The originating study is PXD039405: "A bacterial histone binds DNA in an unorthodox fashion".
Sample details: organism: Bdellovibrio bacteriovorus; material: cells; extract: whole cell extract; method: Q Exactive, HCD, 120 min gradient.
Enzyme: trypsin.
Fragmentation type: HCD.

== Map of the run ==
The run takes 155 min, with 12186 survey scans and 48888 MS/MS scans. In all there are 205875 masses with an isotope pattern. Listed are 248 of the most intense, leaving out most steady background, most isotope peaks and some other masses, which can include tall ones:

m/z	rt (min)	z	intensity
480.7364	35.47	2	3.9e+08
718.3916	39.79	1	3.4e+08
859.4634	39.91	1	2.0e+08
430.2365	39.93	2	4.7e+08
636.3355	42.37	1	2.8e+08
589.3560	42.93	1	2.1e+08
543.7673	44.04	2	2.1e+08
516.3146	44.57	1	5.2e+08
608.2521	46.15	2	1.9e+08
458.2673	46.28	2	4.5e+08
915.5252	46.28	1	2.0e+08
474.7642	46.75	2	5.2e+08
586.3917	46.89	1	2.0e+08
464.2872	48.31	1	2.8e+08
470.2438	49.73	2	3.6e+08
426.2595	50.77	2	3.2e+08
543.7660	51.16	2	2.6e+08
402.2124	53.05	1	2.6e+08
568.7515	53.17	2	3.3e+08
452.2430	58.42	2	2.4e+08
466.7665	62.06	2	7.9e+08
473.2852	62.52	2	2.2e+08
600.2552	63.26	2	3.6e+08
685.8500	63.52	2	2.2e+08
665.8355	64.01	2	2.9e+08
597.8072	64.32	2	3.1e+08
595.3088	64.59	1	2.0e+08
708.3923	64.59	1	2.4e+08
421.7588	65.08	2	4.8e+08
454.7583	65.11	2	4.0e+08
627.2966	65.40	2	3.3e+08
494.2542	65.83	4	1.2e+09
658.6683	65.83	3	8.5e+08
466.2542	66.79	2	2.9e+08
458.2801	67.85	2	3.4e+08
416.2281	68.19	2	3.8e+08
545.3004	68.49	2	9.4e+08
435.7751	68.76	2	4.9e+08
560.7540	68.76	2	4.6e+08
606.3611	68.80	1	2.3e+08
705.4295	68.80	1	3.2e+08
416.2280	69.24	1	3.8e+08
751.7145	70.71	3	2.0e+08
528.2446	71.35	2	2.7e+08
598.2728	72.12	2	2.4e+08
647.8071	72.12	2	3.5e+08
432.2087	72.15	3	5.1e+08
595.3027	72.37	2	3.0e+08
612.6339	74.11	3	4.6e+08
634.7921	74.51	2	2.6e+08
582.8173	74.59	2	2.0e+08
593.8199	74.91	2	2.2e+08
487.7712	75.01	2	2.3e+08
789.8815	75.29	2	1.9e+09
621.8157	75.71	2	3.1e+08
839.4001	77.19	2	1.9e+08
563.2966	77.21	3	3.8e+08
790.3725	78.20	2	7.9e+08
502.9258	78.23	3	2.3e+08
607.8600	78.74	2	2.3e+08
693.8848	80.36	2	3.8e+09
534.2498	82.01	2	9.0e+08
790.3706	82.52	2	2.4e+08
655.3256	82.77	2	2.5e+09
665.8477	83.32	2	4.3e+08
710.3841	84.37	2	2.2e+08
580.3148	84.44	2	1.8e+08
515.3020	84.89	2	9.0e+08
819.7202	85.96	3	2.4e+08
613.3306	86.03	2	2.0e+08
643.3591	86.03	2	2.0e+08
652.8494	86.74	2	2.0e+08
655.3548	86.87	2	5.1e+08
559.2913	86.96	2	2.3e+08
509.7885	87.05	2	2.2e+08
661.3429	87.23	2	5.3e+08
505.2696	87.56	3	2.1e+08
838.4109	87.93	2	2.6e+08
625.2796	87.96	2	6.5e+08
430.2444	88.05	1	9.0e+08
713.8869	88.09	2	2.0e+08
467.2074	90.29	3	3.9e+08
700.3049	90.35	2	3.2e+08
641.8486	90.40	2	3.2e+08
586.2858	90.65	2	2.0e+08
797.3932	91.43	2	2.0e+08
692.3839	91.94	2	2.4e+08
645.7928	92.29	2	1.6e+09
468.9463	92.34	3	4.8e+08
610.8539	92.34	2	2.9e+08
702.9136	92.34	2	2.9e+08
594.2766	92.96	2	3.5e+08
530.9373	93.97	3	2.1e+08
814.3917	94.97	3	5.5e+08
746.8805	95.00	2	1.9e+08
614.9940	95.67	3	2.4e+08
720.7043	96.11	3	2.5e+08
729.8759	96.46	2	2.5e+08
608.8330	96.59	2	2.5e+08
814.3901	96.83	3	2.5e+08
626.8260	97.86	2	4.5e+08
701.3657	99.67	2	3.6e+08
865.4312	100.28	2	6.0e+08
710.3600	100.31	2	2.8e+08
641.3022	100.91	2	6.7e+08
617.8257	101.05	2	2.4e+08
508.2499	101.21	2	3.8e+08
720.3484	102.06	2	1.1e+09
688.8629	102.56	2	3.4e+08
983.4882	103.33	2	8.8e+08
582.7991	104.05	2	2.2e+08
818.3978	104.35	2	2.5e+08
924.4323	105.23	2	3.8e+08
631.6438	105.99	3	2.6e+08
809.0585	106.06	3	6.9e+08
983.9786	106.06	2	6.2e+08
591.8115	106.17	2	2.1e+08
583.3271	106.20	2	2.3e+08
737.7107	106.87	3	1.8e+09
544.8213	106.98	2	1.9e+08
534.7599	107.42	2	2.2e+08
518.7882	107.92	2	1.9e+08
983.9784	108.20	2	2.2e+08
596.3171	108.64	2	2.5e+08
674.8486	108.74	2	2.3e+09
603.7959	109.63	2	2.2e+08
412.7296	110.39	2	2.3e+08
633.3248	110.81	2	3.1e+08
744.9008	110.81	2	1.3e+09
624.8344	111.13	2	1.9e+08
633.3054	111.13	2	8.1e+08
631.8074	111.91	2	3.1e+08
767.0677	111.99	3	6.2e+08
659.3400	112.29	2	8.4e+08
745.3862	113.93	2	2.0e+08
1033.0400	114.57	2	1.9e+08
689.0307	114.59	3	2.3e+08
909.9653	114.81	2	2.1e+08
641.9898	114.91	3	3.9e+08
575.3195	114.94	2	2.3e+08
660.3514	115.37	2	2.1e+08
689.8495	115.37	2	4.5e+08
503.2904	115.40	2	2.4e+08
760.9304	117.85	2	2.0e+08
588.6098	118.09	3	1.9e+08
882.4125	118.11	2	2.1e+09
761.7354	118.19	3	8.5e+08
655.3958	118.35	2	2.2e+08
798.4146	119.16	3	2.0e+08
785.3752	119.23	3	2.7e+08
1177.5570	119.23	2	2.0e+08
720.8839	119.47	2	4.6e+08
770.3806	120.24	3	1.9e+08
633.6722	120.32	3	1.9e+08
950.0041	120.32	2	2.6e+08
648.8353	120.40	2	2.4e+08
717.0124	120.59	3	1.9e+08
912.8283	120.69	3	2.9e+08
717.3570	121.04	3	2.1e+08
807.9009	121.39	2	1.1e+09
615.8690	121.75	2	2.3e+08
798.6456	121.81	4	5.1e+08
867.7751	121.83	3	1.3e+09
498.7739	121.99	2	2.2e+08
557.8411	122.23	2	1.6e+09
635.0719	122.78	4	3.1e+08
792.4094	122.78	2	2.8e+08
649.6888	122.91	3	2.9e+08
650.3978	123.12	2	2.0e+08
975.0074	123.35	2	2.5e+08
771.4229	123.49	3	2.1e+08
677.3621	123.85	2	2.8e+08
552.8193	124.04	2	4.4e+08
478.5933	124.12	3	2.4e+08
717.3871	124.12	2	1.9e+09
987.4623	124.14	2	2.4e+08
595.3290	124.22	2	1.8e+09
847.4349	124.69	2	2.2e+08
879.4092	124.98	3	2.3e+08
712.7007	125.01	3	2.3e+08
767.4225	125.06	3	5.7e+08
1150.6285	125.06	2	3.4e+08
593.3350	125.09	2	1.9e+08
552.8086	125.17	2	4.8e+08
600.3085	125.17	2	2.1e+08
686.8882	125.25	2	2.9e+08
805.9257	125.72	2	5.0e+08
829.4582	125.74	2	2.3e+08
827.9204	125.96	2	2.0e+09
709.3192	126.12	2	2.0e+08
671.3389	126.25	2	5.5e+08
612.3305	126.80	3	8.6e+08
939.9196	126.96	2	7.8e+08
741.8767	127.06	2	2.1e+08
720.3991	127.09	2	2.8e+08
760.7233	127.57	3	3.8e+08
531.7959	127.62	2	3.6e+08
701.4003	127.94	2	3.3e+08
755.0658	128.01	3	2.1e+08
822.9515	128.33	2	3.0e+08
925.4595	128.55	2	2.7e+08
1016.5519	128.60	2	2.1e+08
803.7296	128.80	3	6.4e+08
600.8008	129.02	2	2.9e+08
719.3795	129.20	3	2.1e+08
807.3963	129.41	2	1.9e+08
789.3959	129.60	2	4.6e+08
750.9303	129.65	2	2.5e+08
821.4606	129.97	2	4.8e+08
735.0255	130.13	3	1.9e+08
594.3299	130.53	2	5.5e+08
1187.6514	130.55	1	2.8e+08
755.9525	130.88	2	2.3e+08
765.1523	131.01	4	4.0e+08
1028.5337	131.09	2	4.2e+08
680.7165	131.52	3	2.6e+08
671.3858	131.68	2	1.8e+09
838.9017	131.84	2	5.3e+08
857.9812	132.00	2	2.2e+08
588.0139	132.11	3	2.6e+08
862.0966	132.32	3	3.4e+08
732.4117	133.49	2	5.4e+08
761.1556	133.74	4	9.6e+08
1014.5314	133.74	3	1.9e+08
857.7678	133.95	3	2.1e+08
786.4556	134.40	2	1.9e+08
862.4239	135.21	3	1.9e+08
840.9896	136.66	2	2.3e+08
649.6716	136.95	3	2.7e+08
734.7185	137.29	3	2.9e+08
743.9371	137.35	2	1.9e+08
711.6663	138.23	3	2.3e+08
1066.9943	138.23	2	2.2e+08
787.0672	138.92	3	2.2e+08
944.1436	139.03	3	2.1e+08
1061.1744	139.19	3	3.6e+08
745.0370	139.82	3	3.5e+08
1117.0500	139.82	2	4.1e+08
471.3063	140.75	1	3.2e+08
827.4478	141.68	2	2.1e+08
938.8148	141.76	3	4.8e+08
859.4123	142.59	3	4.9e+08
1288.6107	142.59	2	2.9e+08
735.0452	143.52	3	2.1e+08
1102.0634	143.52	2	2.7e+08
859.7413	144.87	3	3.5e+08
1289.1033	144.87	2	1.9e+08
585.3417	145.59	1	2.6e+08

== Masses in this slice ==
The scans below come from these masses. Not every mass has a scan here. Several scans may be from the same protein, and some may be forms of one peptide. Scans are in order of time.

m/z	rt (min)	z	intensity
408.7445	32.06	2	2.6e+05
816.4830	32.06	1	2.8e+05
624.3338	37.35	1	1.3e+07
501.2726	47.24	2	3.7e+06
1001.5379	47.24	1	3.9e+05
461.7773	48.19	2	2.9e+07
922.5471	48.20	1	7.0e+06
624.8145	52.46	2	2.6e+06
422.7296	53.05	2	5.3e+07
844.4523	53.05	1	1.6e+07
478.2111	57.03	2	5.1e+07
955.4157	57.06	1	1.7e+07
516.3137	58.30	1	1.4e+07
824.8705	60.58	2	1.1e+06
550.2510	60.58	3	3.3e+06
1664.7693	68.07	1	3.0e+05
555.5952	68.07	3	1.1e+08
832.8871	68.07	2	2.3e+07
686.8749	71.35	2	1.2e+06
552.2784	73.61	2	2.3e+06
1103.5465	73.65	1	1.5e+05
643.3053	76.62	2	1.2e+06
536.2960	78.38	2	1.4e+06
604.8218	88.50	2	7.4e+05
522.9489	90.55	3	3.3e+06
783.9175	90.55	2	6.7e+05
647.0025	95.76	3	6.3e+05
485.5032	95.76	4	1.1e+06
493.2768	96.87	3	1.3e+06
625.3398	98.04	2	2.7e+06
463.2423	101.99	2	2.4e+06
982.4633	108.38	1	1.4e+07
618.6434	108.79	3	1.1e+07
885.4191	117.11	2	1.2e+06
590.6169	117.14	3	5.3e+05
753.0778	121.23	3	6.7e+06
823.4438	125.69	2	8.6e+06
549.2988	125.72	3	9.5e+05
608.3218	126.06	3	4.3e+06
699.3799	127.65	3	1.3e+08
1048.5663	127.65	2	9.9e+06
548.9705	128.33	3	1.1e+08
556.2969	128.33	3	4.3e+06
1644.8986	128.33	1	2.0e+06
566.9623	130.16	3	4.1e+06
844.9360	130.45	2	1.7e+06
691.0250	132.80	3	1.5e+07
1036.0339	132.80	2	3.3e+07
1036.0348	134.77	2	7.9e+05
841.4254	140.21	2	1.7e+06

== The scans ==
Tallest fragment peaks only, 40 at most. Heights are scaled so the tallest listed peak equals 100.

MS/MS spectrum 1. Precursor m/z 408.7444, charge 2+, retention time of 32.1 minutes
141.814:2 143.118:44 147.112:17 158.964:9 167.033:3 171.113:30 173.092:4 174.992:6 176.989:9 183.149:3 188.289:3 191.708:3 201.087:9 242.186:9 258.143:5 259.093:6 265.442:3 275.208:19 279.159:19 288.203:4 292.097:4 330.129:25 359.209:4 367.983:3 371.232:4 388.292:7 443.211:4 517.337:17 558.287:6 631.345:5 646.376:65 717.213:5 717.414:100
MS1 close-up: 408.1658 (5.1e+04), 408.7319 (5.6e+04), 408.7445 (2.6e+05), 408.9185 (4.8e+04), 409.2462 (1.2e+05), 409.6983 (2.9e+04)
Ions assigned: 143.118 a(2), 147.112 y(1), 171.113 b(2), 173.092 internal AE-CO, 201.087 internal AE, 242.186 internal LK, 259.093 internal EE, 275.208 y(2), 330.129 internal AEE, 359.209 y(6)++, 371.232 internal ELK, 388.292 y(3), 443.211 internal AEEL, 517.337 y(4), 646.376 y(5), 717.414 y(6)
First choice: VAEELKK (0.99)

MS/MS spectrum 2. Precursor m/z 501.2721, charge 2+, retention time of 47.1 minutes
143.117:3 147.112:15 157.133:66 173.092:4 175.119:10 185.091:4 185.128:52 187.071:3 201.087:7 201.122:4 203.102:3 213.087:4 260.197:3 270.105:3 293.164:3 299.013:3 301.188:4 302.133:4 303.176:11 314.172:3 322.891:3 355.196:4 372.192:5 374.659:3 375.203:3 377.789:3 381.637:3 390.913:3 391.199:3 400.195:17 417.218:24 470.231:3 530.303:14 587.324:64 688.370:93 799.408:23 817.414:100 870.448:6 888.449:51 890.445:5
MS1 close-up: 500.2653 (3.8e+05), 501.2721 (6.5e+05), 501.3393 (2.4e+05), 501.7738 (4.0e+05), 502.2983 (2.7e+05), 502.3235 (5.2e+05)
Ions assigned: 157.133 a(2), 173.092 internal AE-CO, 175.119 y(1), 185.128 b(2), 201.087 internal AE, 302.133 internal AET, 303.176 y(2), 314.172 b(3), 400.195 y(3)-NH3, 417.218 y(3), 530.303 y(4), 587.324 y(5), 688.370 y(6), 799.408 y(7)-H2O, 817.414 y(7), 870.448 y(8)-H2O, 888.449 y(8)
First choice: LAETGLNQR (0.99)

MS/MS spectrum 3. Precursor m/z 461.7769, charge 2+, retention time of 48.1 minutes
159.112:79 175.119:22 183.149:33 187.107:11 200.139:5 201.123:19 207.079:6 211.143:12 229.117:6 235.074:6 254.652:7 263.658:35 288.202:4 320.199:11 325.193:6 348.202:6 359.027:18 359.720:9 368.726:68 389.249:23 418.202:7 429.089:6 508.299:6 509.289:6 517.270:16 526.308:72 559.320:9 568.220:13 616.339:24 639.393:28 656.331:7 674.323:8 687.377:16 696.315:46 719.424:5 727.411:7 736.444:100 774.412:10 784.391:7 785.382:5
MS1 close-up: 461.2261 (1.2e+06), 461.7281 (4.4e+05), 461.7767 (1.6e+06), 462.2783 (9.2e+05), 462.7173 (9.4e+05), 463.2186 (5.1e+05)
Ions assigned: 159.112 a(2), 175.119 y(1), 183.149 internal PL-CO, 187.107 b(2), 211.143 internal PL, 254.652 y(4)-H2O++, 263.658 y(4)++, 288.202 y(2), 320.199 y(5)++, 348.202 internal PLH, 359.720 y(6)-H2O++, 368.726 y(6)++, 389.249 y(3), 508.299 y(4)-H2O, 526.308 y(4), 639.393 y(5), 719.424 y(6)-NH3, 736.444 y(6)
First choice: SVPLHTLR (0.99)

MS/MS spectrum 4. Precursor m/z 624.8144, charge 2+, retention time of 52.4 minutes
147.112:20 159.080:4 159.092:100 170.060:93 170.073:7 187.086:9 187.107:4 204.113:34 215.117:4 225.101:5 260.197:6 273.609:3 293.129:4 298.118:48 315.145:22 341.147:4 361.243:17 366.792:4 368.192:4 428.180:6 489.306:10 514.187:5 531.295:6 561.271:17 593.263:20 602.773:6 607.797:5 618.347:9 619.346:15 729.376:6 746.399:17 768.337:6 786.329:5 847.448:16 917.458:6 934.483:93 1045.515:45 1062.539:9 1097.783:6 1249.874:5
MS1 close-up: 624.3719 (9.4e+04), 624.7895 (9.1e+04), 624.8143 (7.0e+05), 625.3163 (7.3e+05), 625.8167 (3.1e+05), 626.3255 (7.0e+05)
Ions assigned: 147.112 y(1), 159.092 imm W, 260.197 y(2), 298.118 b(2)-NH3, 315.145 b(2), 361.243 y(3), 489.306 y(4), 618.347 y(5), 729.376 y(6)-NH3, 746.399 y(6), 847.448 y(7), 917.458 y(8)-NH3, 934.483 y(8), 1045.515 y(9)-NH3, 1062.539 y(9)
First choice: WQSTQEQTLK (0.99)

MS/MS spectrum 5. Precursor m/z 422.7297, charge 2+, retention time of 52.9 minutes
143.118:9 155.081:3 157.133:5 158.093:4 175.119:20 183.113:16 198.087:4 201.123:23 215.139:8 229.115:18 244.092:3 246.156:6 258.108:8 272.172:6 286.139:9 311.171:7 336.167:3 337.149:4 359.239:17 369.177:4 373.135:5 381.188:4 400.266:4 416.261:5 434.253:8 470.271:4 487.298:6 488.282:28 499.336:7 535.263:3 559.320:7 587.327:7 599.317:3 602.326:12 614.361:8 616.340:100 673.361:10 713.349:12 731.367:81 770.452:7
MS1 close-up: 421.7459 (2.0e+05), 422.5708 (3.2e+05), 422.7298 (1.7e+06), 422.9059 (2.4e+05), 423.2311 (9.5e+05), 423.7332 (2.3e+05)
Ions assigned: 158.093 y(1)-NH3, 175.119 y(1), 201.123 a(2), 229.115 b(2), 244.092 internal DGA, 246.156 y(2), 258.108 internal GAE, 286.139 b(3), 359.239 y(3), 373.135 internal DGAE, 470.271 y(4)-H2O, 488.282 y(4), 559.320 y(5), 599.317 y(6)-NH3, 616.340 y(6), 731.367 y(7)
First choice: LDGAEIAR (0.99)

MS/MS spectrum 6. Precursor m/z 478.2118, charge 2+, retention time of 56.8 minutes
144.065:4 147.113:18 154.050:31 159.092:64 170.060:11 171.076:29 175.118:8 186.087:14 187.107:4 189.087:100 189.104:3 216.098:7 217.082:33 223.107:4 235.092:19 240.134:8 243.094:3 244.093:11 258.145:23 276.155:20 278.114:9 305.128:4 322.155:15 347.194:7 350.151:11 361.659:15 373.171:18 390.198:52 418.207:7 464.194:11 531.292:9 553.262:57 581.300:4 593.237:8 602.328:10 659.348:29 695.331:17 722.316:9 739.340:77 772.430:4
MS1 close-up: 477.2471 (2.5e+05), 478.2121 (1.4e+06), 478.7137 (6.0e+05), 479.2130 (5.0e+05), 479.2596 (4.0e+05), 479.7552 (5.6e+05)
Ions assigned: 147.113 y(1), 159.092 imm W, 189.087 a(2), 216.098 internal NE-CO, 217.082 b(2), 244.093 internal NE, 258.145 y(2)-H2O, 276.155 y(2), 278.114 internal YN, 322.155 internal WY-CO, 350.151 internal WY, 361.659 y(5)-NH3++, 373.171 y(3)-NH3, 390.198 y(3), 464.194 internal WYN, 553.262 y(4), 593.237 internal EWYN, 722.316 y(5)-NH3, 739.340 y(5)
First choice: SEWYNEK (0.99)

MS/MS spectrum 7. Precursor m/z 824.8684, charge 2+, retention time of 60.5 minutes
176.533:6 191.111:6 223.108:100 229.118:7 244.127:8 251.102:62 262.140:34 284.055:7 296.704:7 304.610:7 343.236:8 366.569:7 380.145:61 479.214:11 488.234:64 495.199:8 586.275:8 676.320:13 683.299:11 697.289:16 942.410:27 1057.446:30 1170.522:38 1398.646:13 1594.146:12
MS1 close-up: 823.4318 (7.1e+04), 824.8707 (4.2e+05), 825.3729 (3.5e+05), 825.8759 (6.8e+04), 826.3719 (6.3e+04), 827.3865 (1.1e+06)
Ions assigned: 223.108 a(2), 229.118 internal EV, 244.127 y(2)-H2O, 251.102 b(2), 262.140 y(2), 380.145 b(3), 479.214 b(4), 488.234 y(4), 676.320 y(6), 942.410 y(8), 1057.446 y(9), 1170.522 y(10), 1398.646 y(12)
First choice: SYEVLDEHSTPEDK (0.99)

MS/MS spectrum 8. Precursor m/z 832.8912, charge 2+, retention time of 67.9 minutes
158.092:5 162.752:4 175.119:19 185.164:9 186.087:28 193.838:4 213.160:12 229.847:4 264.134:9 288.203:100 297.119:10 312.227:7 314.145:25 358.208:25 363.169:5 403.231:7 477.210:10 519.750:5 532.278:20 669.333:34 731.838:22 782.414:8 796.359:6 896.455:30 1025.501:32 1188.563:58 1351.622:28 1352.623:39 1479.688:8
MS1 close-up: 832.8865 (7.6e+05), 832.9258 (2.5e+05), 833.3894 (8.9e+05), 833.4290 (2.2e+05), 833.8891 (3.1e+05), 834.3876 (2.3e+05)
Ions assigned: 158.092 a(2), 175.119 y(1), 186.087 b(2), 288.203 y(2), 297.119 b(3)-NH3, 314.145 b(3), 403.231 y(3), 477.210 b(4), 532.278 y(4), 669.333 y(5), 731.838 y(11)-NH3++, 782.414 y(6), 896.455 y(7), 1025.501 y(8), 1188.563 y(9), 1351.622 y(10), 1352.623 y(10) isotope, 1479.688 y(11)
First choice: GQQYYENLHEDIR (0.99)

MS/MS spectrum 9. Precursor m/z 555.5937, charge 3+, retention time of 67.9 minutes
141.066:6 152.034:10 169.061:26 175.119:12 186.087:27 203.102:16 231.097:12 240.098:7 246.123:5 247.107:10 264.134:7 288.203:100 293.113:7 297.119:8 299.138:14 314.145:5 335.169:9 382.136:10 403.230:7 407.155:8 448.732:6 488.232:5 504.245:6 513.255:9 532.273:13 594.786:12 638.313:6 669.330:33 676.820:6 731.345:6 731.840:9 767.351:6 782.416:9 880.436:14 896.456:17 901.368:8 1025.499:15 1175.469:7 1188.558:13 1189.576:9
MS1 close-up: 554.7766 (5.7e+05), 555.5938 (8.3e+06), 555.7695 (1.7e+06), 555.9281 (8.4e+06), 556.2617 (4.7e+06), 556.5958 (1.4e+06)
The same neutral mass as scan 8, at another charge and at about the same time. The peaks in common include that scan's y(2), y(3), y(4), y(5), y(6), y(7), y(8) and y(9).
Ions assigned: 169.061 b(2)-NH3, 175.119 y(1), 186.087 b(2), 288.203 y(2), 293.113 internal YE, 297.119 b(3)-NH3, 314.145 b(3), 335.169 y(5)++, 382.136 internal HED, 403.230 y(3), 407.155 internal YEN, 448.732 y(7)++, 504.245 y(8)-H2O++, 513.255 y(8)++, 532.273 y(4), 594.786 y(9)++, 669.330 y(5), 731.345 y(11)-H2O++, 731.840 y(11)-NH3++, 782.416 y(6), 896.456 y(7), 1025.499 y(8), 1188.558 y(9)
First choice: GQQYYENLHEDIR (0.99)

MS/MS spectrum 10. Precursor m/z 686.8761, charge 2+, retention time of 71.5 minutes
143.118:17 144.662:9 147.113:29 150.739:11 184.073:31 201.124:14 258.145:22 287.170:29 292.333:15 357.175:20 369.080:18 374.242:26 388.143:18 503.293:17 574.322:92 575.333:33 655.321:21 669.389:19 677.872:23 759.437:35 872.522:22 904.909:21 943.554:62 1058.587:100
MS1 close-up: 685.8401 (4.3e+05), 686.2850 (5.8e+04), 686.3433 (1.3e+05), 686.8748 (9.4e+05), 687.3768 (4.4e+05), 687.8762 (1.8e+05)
Ions assigned: 147.113 y(1), 184.073 b(3)-H2O, 258.145 y(2)-NH3, 357.175 internal EVQ, 374.242 y(3), 574.322 y(5), 677.872 p-H2O++, 759.437 y(6), 872.522 y(7), 943.554 y(8), 1058.587 y(9)
First choice: GSGIDALK(cam)AEVQK (0.75)

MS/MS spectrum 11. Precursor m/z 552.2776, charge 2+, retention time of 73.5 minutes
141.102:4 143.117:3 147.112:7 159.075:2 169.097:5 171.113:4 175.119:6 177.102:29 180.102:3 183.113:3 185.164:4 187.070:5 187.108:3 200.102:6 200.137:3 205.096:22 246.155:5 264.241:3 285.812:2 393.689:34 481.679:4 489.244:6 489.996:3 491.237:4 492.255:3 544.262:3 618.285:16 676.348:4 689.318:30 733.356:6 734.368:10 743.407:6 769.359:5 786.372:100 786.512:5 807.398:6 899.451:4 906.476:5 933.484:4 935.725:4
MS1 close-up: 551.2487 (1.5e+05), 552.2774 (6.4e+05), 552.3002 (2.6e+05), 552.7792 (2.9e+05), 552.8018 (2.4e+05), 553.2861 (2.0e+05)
Ions assigned: 141.102 internal PA-CO, 169.097 internal PA, 175.119 y(1), 177.102 a(2), 205.096 b(2), 246.155 y(2), 393.689 y(7)++, 489.244 y(4), 618.285 y(5), 689.318 y(6), 786.372 y(7), 899.451 y(8)
First choice: GFLPAENEAR (0.99)

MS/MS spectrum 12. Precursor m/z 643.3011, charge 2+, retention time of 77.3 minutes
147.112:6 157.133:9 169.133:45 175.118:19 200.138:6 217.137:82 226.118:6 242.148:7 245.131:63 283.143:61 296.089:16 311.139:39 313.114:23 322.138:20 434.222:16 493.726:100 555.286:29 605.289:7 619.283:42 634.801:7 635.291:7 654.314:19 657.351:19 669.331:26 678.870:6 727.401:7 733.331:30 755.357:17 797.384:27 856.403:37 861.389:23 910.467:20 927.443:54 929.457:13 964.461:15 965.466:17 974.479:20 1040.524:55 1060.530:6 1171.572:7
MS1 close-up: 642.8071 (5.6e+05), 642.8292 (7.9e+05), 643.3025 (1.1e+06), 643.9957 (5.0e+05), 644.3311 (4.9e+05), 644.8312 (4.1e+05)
Ions assigned: 175.118 y(1), 283.143 a(2), 311.139 b(2), 555.286 y(5)-CH4SO, 619.283 y(5), 669.331 y(6)-CH4SO, 733.331 y(6), 861.389 y(7), 974.479 y(8)
First choice: FYIQNPEM(ox)AR picked at isotope +1 (0.90)

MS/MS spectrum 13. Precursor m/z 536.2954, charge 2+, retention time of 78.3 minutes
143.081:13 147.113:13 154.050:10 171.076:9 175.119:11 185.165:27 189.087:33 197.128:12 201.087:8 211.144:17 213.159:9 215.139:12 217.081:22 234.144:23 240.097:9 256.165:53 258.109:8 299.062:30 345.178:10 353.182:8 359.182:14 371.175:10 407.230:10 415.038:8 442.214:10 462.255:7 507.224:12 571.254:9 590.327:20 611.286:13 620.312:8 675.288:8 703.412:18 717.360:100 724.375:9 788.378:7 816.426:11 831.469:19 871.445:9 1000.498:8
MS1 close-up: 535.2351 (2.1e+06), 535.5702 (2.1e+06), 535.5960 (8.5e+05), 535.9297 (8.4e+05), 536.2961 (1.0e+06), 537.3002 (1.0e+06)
Ions assigned: 143.081 b(2), 147.113 y(1), 256.165 b(3), 359.182 y(6)++, 371.175 internal PLC(cam), 442.214 internal PLC(cam)A, 507.224 y(4), 571.254 internal PLC(cam)AE, 620.312 y(5), 717.360 y(6), 816.426 y(7)
First choice: AALVPLC(cam)AEK (0.90); or AALVPIC(cam)AEK (0.10)

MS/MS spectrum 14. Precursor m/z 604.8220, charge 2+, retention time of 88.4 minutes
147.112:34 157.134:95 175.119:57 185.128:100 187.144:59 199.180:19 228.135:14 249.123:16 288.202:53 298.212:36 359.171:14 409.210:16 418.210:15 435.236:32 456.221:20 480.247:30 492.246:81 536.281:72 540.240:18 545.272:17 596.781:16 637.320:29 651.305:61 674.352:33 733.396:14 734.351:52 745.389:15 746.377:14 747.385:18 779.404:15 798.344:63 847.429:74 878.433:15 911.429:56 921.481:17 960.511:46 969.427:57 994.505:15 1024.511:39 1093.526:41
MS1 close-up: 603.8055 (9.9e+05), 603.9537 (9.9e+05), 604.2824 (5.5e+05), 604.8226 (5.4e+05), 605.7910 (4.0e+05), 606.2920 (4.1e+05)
Ions assigned: 157.134 a(2), 175.119 y(1), 185.128 b(2), 298.212 b(3), 418.210 y(3)-NH3, 435.236 y(3), 456.221 y(7)++, 536.281 y(4), 651.305 y(5), 734.351 y(6)-CH4SO, 798.344 y(6), 847.429 y(7)-CH4SO, 911.429 y(7), 960.511 y(8)-CH4SO, 1024.511 y(8)
First choice: AIILM(ox)DTPYR (0.90); or AIIIM(ox)DTPYR (0.10)

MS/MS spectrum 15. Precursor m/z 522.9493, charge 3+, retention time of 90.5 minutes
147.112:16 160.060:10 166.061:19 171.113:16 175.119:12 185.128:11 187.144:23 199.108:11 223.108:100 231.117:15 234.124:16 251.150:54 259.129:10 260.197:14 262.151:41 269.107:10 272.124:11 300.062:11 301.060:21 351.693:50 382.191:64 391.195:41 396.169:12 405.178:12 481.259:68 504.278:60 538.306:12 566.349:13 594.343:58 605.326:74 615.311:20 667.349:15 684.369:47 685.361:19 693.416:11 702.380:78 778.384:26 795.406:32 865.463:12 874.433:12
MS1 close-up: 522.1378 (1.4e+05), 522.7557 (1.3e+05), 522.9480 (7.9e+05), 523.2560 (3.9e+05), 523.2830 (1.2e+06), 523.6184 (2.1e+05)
Ions assigned: 171.113 internal PT-CO, 175.119 y(1), 199.108 internal PT, 231.117 internal MV, 251.150 b(2), 262.151 y(2), 269.107 internal HM, 272.124 internal VGD, 351.693 y(6)++, 382.191 b(3), 391.195 y(3), 481.259 b(4), 504.278 y(4), 566.349 a(5), 594.343 b(5), 605.326 y(5), 684.369 y(6)-H2O, 693.416 b(6), 702.380 y(6), 865.463 b(8), 874.433 y(8)
First choice: IHMVIVGDPTIESR (0.99)

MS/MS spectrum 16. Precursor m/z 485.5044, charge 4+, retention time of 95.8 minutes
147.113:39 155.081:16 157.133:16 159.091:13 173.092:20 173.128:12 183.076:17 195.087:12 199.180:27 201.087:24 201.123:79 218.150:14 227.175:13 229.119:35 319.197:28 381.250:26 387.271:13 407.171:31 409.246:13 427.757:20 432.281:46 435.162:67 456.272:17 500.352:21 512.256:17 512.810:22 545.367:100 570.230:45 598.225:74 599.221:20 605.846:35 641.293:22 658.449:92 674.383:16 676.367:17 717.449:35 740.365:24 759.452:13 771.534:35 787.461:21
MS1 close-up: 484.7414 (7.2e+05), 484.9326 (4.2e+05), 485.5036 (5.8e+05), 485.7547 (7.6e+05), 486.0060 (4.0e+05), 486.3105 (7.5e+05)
Ions assigned: 147.113 y(1), 173.092 a(2), 183.076 b(2)-H2O, 201.087 b(2), 427.757 y(8)++, 435.162 b(4)-H2O, 456.272 y(9)++, 512.810 y(10)++, 598.225 b(5)-H2O, 605.846 y(12)++, 717.449 y(7)
First choice: EADHYLGEIGHGVSLTIK (0.90)
Looks chimeric with: EAIIILTAK (2+), giving 218.150 y(2), 319.197 y(3), 432.281 y(4), 545.367 y(5), 658.449 y(6), 771.534 y(7)

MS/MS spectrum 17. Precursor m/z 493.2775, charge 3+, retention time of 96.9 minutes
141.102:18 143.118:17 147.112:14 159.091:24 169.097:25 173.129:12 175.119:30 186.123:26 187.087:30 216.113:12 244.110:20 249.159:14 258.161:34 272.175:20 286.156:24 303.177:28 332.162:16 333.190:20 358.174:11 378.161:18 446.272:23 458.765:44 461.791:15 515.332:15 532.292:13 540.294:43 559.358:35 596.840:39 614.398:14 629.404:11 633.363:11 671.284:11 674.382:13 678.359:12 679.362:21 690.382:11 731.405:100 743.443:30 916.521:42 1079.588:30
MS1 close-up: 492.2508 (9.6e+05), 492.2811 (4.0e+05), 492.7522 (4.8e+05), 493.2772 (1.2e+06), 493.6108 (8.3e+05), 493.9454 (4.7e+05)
Ions assigned: 159.091 imm W, 175.119 y(1), 258.161 a(2), 286.156 b(2), 333.190 y(3), 358.174 internal K(cam)GD, 446.272 y(4), 458.765 y(8)++, 540.294 y(9)++, 559.358 y(5), 596.840 y(10)++, 674.382 y(6), 731.405 y(7), 916.521 y(8), 1079.588 y(9)
First choice: VWIYK(cam)GDILSAR (0.90)

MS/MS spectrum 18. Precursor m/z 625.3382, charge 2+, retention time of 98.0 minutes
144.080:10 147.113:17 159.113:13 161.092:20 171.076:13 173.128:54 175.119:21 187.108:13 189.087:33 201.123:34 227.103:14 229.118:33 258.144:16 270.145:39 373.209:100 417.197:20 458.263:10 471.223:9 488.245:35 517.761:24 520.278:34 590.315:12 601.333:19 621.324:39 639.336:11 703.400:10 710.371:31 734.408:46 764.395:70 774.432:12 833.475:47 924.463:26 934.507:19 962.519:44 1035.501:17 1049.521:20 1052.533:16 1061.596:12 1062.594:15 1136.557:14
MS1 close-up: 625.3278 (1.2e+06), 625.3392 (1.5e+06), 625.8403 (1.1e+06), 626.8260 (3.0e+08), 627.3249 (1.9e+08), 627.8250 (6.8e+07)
Ions assigned: 147.113 y(1), 159.113 internal SV-CO, 161.092 a(2), 171.076 b(2)-H2O, 187.108 internal SV, 189.087 b(2), 201.123 internal VE-CO, 227.103 internal PE, 229.118 internal VE, 258.144 y(2)-H2O, 270.145 b(3)-H2O, 373.209 y(3), 417.197 b(4), 520.278 y(4), 621.324 y(5), 734.408 y(6), 833.475 y(7), 962.519 y(8), 1061.596 y(9), 1062.594 y(9) isotope
First choice: TSVEVITFPEK (0.99)

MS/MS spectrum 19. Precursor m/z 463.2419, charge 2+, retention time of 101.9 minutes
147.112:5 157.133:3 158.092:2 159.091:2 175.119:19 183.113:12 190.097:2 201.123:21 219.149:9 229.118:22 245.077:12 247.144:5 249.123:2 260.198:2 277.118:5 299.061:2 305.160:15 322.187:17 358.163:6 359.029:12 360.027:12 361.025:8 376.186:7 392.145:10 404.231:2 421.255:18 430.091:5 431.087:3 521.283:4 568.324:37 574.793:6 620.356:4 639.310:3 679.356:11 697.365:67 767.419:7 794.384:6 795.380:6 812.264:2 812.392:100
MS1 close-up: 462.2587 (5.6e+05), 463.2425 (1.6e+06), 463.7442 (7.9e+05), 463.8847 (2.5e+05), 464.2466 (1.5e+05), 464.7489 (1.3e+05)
Ions assigned: 158.092 y(1)-NH3, 175.119 y(1), 201.123 a(2), 219.149 internal FV-CO, 229.118 b(2), 245.077 internal DE, 247.144 internal FV, 249.123 internal EF-CO, 277.118 internal EF, 305.160 y(2)-NH3, 322.187 y(2), 358.163 b(3), 376.186 internal EFV, 392.145 internal DEF, 404.231 y(3)-NH3, 421.255 y(3), 568.324 y(4), 679.356 y(5)-H2O, 697.365 y(5), 794.384 y(6)-H2O, 812.392 y(6)
First choice: IDEFVFR (0.90); or LDEFVFR (0.10)

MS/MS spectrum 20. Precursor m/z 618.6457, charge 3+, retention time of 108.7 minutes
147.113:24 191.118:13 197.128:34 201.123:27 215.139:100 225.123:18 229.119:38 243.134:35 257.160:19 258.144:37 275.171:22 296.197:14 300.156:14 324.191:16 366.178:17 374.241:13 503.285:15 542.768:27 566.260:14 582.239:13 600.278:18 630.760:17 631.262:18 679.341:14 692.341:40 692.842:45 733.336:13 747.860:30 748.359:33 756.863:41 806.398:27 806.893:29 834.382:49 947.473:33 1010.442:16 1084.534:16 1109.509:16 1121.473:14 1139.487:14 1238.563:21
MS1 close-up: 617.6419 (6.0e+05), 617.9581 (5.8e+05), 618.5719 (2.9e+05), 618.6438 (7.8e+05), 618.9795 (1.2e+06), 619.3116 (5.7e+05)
Ions assigned: 147.113 y(1), 201.123 internal VE-CO, 215.139 a(2), 225.123 b(2)-H2O, 229.119 internal VE, 243.134 b(2), 257.160 y(2)-H2O, 258.144 y(2)-NH3, 275.171 y(2), 300.156 internal VEA, 324.191 b(3)-H2O, 366.178 internal LDH, 374.241 y(3), 503.285 y(4), 542.768 y(9)++, 600.278 y(10)++, 692.341 y(12)++, 692.842 y(12)++ isotope, 733.336 y(6), 747.860 y(13)-H2O++, 748.359 y(13)-NH3++, 756.863 y(13)++, 806.398 y(14)++, 806.893 y(14)++ isotope, 834.382 y(7), 947.473 y(8), 1084.534 y(9)
First choice: ELVEALDHLTDDEVQK (0.99)

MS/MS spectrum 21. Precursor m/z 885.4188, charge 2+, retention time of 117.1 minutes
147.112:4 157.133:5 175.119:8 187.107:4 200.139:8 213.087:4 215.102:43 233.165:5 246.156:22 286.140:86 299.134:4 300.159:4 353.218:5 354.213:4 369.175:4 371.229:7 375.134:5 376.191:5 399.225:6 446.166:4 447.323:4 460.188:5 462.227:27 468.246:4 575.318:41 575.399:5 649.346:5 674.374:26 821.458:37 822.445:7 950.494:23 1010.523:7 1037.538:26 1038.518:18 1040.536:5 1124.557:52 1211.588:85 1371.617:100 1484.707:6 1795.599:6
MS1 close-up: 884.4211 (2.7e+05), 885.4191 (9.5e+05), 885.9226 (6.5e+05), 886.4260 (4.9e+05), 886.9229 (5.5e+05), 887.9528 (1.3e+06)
Ions assigned: 175.119 y(1), 187.107 a(2), 215.102 b(2), 246.156 y(2), 286.140 b(3), 371.229 a(4), 399.225 b(4), 460.188 internal DALC(cam), 462.227 y(4), 575.318 y(5), 821.458 y(7), 950.494 y(8), 1037.538 y(9), 1124.557 y(10), 1211.588 y(11), 1371.617 y(12), 1484.707 y(13)
First choice: VDALC(cam)SSSEFVLSEAR (0.99)

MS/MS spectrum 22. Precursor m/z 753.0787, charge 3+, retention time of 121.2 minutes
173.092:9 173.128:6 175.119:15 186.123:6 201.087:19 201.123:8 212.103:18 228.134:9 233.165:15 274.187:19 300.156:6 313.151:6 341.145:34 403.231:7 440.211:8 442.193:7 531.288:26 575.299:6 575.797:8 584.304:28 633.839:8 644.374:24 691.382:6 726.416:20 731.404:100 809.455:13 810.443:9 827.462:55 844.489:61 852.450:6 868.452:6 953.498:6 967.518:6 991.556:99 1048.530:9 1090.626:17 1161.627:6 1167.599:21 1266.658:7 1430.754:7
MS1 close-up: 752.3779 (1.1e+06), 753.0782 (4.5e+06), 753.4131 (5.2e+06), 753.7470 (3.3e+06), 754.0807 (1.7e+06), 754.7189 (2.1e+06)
Ions assigned: 173.092 a(2), 173.128 internal LS-CO, 175.119 y(1), 201.087 b(2), 201.123 internal LS, 212.103 internal PN, 228.134 internal VQ, 274.187 y(2), 300.156 b(3), 313.151 internal TPN, 341.145 internal PNE, 403.231 y(3), 440.211 internal PNEV, 442.193 internal TPNE, 531.288 y(4), 575.299 b(10)-H2O++, 575.797 b(10)-H2O++ isotope, 584.304 b(10)++, 633.839 b(11)++, 644.374 y(5), 726.416 b(6), 731.404 y(6), 809.455 b(7)-H2O, 810.443 b(7)-NH3, 827.462 b(7), 844.489 y(7), 991.556 y(8), 1090.626 y(9), 1167.599 b(10), 1266.658 b(11), 1430.754 y(12)
First choice: AEVQK(cam)LTPNEVFLSIQEVR (0.70)

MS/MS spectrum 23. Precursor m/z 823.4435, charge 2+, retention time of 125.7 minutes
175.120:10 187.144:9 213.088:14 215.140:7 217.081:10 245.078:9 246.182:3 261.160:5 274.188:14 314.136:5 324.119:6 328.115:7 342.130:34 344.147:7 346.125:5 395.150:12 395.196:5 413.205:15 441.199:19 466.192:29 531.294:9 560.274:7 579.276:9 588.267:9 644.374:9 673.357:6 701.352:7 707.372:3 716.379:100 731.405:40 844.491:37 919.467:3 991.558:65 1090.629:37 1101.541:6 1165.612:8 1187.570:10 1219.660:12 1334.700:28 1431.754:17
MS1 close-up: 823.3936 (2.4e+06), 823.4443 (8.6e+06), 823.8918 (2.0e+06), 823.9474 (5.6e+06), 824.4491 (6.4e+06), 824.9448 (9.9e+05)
Ions assigned: 175.120 y(1), 187.144 a(2), 213.088 internal PN(deam), 215.140 b(2), 217.081 internal N(deam)E-CO, 245.078 internal N(deam)E, 261.160 internal FL, 274.188 y(2), 314.136 internal TPN(deam), 324.119 internal PN(deam)E-H2O, 342.130 internal PN(deam)E, 344.147 internal N(deam)EV, 441.199 internal PN(deam)EV, 531.294 y(4), 588.267 internal PN(deam)EVF, 644.374 y(5), 701.352 internal PN(deam)EVFL, 707.372 y(12)-H2O++, 716.379 y(12)++, 731.405 y(6), 844.491 y(7), 991.558 y(8), 1090.629 y(9), 1219.660 y(10), 1334.700 y(11), 1431.754 y(12)
First choice: LTPN(deam)EVFLSIQEVR (0.99)

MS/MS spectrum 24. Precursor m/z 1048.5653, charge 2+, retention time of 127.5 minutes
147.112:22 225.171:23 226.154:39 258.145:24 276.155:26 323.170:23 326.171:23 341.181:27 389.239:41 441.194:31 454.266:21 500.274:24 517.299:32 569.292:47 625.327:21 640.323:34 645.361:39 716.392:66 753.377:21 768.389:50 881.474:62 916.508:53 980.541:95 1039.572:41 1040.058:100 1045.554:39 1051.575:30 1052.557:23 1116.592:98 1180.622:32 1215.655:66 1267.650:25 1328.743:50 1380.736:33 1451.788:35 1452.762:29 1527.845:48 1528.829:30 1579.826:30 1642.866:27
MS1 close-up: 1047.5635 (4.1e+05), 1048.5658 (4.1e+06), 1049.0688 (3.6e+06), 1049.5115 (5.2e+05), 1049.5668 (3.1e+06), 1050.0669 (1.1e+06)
Ions assigned: 147.112 y(1), 226.154 b(2), 258.145 y(2)-H2O, 276.155 y(2), 323.170 b(3)-H2O, 326.171 internal PDL, 341.181 b(3), 389.239 y(3), 441.194 internal PDLD, 454.266 b(4), 500.274 y(4)-NH3, 517.299 y(4), 569.292 b(5), 625.327 b(12)-H2O++, 640.323 b(6), 645.361 y(5), 716.392 y(6), 768.389 b(7), 881.474 b(8), 916.508 y(8), 980.541 b(9), 1040.058 p-NH3++, 1045.554 y(9), 1051.575 b(10), 1116.592 y(10), 1180.622 b(11), 1215.655 y(11), 1267.650 b(12), 1328.743 y(12), 1380.736 b(13), 1451.788 b(14), 1527.845 y(14), 1579.826 b(15), 1642.866 y(15)
First choice: KPDLDAQLVAESIAQQLEK (0.99)

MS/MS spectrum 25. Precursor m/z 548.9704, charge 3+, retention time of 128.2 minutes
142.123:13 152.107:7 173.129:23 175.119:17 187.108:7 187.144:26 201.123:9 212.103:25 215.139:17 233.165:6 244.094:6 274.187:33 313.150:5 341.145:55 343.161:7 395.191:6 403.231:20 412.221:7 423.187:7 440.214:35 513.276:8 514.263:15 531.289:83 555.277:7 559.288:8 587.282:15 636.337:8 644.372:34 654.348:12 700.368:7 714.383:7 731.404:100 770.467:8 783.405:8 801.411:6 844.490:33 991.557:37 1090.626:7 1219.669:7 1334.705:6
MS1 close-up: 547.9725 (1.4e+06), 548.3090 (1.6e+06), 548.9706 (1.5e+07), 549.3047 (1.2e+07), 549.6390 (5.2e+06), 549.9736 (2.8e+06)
Relative to scan 23, the neutral mass is about 0.98 Da lighter. The peaks in common include that scan's y(2), y(4), y(5), y(6), y(7), y(8), y(9) and y(10).
Ions assigned: 173.129 internal LS-CO, 175.119 y(1), 187.144 a(2), 201.123 internal LS, 212.103 internal PN, 215.139 b(2), 244.094 internal NE, 274.187 y(2), 313.150 internal TPN, 341.145 internal PNE, 343.161 internal NEV, 403.231 y(3), 440.214 internal PNEV, 513.276 y(4)-H2O, 514.263 y(4)-NH3, 531.289 y(4), 555.277 b(5), 587.282 internal PNEVF, 636.337 b(6)-H2O, 644.372 y(5), 654.348 b(6), 700.368 internal PNEVFL, 714.383 y(6)-NH3, 731.404 y(6), 783.405 b(7)-H2O, 801.411 b(7), 844.490 y(7), 991.557 y(8), 1090.626 y(9), 1219.669 y(10)
First choice: LTPNEVFLSIQEVR (0.99)

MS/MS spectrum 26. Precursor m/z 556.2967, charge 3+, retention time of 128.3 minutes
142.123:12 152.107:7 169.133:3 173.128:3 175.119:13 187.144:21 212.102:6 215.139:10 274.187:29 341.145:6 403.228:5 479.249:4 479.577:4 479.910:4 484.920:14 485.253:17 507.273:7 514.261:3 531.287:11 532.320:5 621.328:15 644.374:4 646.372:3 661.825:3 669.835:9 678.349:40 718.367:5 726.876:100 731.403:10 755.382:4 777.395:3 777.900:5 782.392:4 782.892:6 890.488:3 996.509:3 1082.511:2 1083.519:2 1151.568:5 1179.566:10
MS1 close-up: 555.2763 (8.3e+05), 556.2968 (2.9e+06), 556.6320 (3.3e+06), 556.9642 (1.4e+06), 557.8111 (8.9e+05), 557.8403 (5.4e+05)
Relative to scan 25, the neutral mass is about 21.98 Da heavier. Shared peaks include scan 25's b(2), y(1), y(2), y(3), y(4), y(5) and y(6).
Ions assigned: 175.119 y(1), 187.144 a(2), 212.102 internal PN, 215.139 b(2), 274.187 y(2), 403.228 y(3), 484.920 y(12)+++, 485.253 y(12)+++ isotope, 514.261 y(4)-NH3, 531.287 y(4), 621.328 y(10)++, 644.374 y(5), 669.835 y(11)-NH3++, 678.349 y(11)++, 718.367 y(12)-NH3++, 726.876 y(12)++, 731.403 y(6), 777.395 y(13)++, 777.900 y(13)++ isotope
First choice: LTPNEVFLSIQEVR + a sodium ion in place of a proton (+21.982 Da) (site open) (0.90)

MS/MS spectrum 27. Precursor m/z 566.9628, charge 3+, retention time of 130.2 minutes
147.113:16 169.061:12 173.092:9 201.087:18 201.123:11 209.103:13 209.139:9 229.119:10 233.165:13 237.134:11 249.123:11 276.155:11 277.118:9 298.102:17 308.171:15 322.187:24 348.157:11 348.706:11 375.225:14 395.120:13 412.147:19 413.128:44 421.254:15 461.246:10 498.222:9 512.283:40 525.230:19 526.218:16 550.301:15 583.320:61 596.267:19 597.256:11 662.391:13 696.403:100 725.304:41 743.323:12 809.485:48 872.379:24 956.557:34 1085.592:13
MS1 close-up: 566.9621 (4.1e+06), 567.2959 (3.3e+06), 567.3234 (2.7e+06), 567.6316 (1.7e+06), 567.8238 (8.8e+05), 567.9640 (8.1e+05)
Ions assigned: 147.113 y(1), 169.061 b(2)-NH3, 173.092 internal AE-CO, 201.087 internal AE, 201.123 internal DL-CO, 209.103 internal AH, 209.139 internal HV-CO, 229.119 internal DL, 237.134 internal HV, 249.123 internal EF-CO, 276.155 y(2), 277.118 internal EF, 298.102 b(3)-NH3, 308.171 internal AHV, 322.187 internal LAH, 348.157 internal AEF, 348.706 y(6)++, 375.225 y(3), 412.147 b(4)-H2O, 413.128 b(4)-NH3, 421.254 internal LAHV, 512.283 y(4), 525.230 b(5)-H2O, 526.218 b(5)-NH3, 583.320 y(5), 596.267 b(6)-H2O, 597.256 b(6)-NH3, 696.403 y(6), 725.304 b(7)-H2O, 743.323 b(7), 809.485 y(7), 872.379 b(8)-H2O, 956.557 y(8), 1085.592 y(9)
First choice: QGEDLAEFILAHVEK (0.99)

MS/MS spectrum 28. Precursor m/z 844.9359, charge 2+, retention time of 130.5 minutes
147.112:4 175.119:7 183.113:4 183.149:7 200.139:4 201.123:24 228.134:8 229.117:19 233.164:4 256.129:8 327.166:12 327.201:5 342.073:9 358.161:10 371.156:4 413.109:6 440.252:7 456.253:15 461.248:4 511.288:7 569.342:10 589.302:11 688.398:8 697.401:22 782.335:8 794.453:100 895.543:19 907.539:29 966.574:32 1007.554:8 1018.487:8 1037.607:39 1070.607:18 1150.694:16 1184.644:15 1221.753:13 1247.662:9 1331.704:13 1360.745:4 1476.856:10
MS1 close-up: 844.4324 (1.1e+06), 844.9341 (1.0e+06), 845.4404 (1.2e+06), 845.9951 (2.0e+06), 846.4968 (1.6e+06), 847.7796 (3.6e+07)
Ions assigned: 175.119 y(1), 201.123 a(2), 229.117 b(2), 358.161 b(3), 456.253 y(4), 697.401 y(6), 782.335 b(6), 794.453 y(7), 907.539 y(8), 1070.607 y(9), 1184.644 y(10), 1331.704 y(11)
First choice: DLEFNYLPIQPSPR (0.99)

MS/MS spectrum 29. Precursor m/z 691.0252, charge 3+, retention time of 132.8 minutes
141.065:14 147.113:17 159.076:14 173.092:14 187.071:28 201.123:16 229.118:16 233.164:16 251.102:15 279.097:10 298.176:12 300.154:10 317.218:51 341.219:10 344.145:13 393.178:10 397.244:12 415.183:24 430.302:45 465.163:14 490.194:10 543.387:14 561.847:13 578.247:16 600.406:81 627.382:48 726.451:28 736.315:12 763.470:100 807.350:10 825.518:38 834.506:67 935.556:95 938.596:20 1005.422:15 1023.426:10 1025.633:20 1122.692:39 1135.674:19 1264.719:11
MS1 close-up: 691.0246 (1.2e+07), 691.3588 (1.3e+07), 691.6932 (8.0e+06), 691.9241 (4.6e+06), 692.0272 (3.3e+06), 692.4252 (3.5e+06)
Ions assigned: 147.113 y(1), 159.076 a(2), 173.092 internal TA, 187.071 b(2), 201.123 internal SL, 229.118 internal DI, 251.102 internal DY-CO, 279.097 internal DY, 300.154 b(3), 317.218 y(3), 341.219 internal GIIG, 344.145 internal DID, 393.178 internal YGTA, 415.183 b(4), 430.302 y(4), 543.387 y(5), 578.247 b(5), 600.406 y(6), 736.315 b(7), 763.470 y(7), 807.350 b(8), 834.506 y(8), 935.556 y(9), 1005.422 b(10)-H2O, 1023.426 b(10), 1135.674 y(11), 1264.719 y(12)
First choice: ADIDYGTAESLTAYGIIGLK (0.99)
Looks chimeric with: IFPSLVVPLEIR (2+), giving 627.382 y(5), 726.451 y(6), 825.518 y(7), 1025.633 y(9), 1122.692 y(10)

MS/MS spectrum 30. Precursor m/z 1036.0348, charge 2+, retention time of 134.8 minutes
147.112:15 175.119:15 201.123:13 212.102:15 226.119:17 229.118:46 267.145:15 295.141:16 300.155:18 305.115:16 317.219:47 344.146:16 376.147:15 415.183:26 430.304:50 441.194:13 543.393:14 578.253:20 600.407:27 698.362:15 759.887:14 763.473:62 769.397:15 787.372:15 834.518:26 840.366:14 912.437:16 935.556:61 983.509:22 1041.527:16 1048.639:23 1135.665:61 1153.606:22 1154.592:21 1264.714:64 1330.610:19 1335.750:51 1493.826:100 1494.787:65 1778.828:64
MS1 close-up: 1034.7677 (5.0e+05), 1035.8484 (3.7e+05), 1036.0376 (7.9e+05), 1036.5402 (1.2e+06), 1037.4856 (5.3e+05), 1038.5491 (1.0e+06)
Same neutral mass as scan 29, in a different charge state, but 2 min later. The peaks in common include that scan's y(4), y(5), y(6), y(7), y(8), y(9), y(11) and y(12).
Ions assigned: 147.112 y(1), 201.123 internal SL, 229.118 internal DI, 300.155 b(3), 317.219 y(3), 344.146 internal DID, 415.183 b(4), 430.304 y(4), 543.393 y(5), 578.253 b(5), 600.407 y(6), 763.473 y(7), 834.518 y(8), 935.556 y(9), 1048.639 y(10), 1135.665 y(11), 1264.714 y(12), 1335.750 y(13), 1493.826 y(15)
First choice: ADIDYGTAESLTAYGIIGLK (0.99)

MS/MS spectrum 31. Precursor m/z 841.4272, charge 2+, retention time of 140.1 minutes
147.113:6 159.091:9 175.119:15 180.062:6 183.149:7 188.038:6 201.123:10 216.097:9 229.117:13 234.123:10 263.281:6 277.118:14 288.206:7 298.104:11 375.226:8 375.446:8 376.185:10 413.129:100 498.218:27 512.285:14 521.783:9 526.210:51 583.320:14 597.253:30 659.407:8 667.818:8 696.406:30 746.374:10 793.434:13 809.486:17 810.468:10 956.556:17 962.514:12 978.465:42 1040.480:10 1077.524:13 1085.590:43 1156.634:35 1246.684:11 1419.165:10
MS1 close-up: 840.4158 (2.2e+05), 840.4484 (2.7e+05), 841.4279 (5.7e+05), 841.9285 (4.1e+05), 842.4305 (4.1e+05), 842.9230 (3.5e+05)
Against scan 27, this peptide measures about 17.03 Da lighter. The peaks in common include scan 27's y(1), y(3), y(4), y(5), y(6), y(7), y(8) and y(9).
Ions assigned: 147.113 y(1), 201.123 internal DL-CO, 229.117 internal DL, 277.118 internal EF, 298.104 b(3), 375.226 y(3), 413.129 b(4), 498.218 a(5), 512.285 y(4), 526.210 b(5), 583.320 y(5), 597.253 b(6), 696.406 y(6), 809.486 y(7), 956.556 y(8), 1085.590 y(9), 1156.634 y(10)
First choice: (pyro)-QGEDLAEFILAHVEK (0.99)

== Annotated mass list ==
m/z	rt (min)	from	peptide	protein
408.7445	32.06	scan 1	VAEELKK	Putative glycosyltransferase (Q6MLY5)
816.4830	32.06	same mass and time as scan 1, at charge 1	VAEELKK	Putative glycosyltransferase (Q6MLY5)
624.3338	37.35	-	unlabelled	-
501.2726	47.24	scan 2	LAETGLNQR	Putative glycosyltransferase (Q6MLY5)
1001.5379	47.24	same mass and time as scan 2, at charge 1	LAETGLNQR	Putative glycosyltransferase (Q6MLY5)
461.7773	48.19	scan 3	SVPLHTLR	rpsC
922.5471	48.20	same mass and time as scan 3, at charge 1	SVPLHTLR	rpsC
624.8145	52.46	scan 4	WQSTQEQTLK	Putative glycosyltransferase (Q6MLY5)
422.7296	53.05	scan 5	LDGAEIAR	rpsC
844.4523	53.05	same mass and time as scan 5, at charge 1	LDGAEIAR	rpsC
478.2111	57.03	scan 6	SEWYNEK	rpsC
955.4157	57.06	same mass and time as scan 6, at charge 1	SEWYNEK	rpsC
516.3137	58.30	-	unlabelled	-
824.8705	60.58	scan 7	SYEVLDEHSTPEDK	Putative methyltransferases (Q6MIP4)
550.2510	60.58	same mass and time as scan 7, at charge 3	SYEVLDEHSTPEDK	Putative methyltransferases (Q6MIP4)
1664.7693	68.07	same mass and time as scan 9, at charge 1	GQQYYENLHEDIR	rpsC
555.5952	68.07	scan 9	GQQYYENLHEDIR	rpsC
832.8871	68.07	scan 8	GQQYYENLHEDIR	rpsC
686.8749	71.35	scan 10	GSGIDALK(cam)AEVQK (uncertain)	rpsC, if the peptide is right
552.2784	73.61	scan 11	GFLPAENEAR	Putative methyltransferases (Q6MIP4)
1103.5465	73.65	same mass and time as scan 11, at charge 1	GFLPAENEAR	Putative methyltransferases (Q6MIP4)
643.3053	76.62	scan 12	FYIQNPEM(ox)AR picked at isotope +1	Putative glycosyltransferase (Q6MLY5)
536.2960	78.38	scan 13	AALVPLC(cam)AEK	Putative methyltransferases (Q6MIP4)
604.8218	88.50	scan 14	AIILM(ox)DTPYR	Putative methyltransferases (Q6MIP4)
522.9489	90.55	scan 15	IHMVIVGDPTIESR	Putative glycosyltransferase (Q6MLY5)
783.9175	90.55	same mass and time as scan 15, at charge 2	IHMVIVGDPTIESR	Putative glycosyltransferase (Q6MLY5)
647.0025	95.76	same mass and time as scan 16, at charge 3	EADHYLGEIGHGVSLTIK	Coenzyme F420:L-glutamate ligase-like domain-containing protein (Q6MNJ1)
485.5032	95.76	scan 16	EADHYLGEIGHGVSLTIK	Coenzyme F420:L-glutamate ligase-like domain-containing protein (Q6MNJ1)
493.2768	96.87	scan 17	VWIYK(cam)GDILSAR	rpsC
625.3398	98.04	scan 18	TSVEVITFPEK	Putative glycosyltransferase (Q6MLY5)
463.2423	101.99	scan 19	IDEFVFR	Putative methyltransferases (Q6MIP4)
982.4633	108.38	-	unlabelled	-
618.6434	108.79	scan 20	ELVEALDHLTDDEVQK	Putative glycosyltransferase (Q6MLY5)
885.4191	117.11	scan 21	VDALC(cam)SSSEFVLSEAR	Putative glycosyltransferase (Q6MLY5)
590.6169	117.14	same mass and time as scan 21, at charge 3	VDALC(cam)SSSEFVLSEAR	Putative glycosyltransferase (Q6MLY5)
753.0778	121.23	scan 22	AEVQK(cam)LTPNEVFLSIQEVR (uncertain)	rpsC, if the peptide is right
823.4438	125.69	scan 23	LTPN(deam)EVFLSIQEVR	rpsC
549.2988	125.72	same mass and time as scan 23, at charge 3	LTPN(deam)EVFLSIQEVR	rpsC
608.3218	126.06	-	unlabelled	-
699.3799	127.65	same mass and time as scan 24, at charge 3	KPDLDAQLVAESIAQQLEK	rpsC
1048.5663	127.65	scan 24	KPDLDAQLVAESIAQQLEK	rpsC
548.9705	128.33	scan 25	LTPNEVFLSIQEVR	rpsC
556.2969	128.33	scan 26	LTPNEVFLSIQEVR plus a sodium ion in place of a proton (+21.982 Da), site not determined	rpsC
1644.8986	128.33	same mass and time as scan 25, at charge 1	LTPNEVFLSIQEVR	rpsC
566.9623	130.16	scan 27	QGEDLAEFILAHVEK	Coenzyme F420:L-glutamate ligase-like domain-containing protein (Q6MNJ1)
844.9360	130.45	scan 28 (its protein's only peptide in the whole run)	DLEFNYLPIQPSPR	Bd3828 (rests on one peptide)
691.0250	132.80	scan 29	ADIDYGTAESLTAYGIIGLK	rpsC
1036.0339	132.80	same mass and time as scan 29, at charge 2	ADIDYGTAESLTAYGIIGLK	rpsC
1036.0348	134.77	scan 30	ADIDYGTAESLTAYGIIGLK	rpsC
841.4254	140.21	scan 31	(pyro)-QGEDLAEFILAHVEK	Coenzyme F420:L-glutamate ligase-like domain-containing protein (Q6MNJ1)

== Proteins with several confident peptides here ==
- Scans 1, 2, 4, 12, 15, 18, 20 and 21: 8 peptides of Putative glycosyltransferase (Bd1868, Q6MLY5). These scans cover residues 29-37, 46-63, 132-147, 206-235, 344-353 and 369-378 of its 388 residues.
- Scans 3, 5, 6, 8, 9, 17, 23, 24, 25, 26, 29 and 30: 8 peptides of Small ribosomal subunit protein uS3 (rpsC, Q6MJ20). These scans cover residues 26-38, 94-126 and 157-211 of its 221 residues. Scans 10 and 22 may belong here too.
- Scans 7, 11, 13, 14 and 19: 5 peptides of Putative methyltransferases (Bd3107, Q6MIP4). These scans cover residues 50-73, 124-140 and 153-162 of its 218 residues.
- Scans 16, 27 and 31: 2 peptides of Coenzyme F420:L-glutamate ligase-like domain-containing protein (Bd1262, Q6MNJ1). These scans cover residues 16-30 and 68-85 of its 240 residues.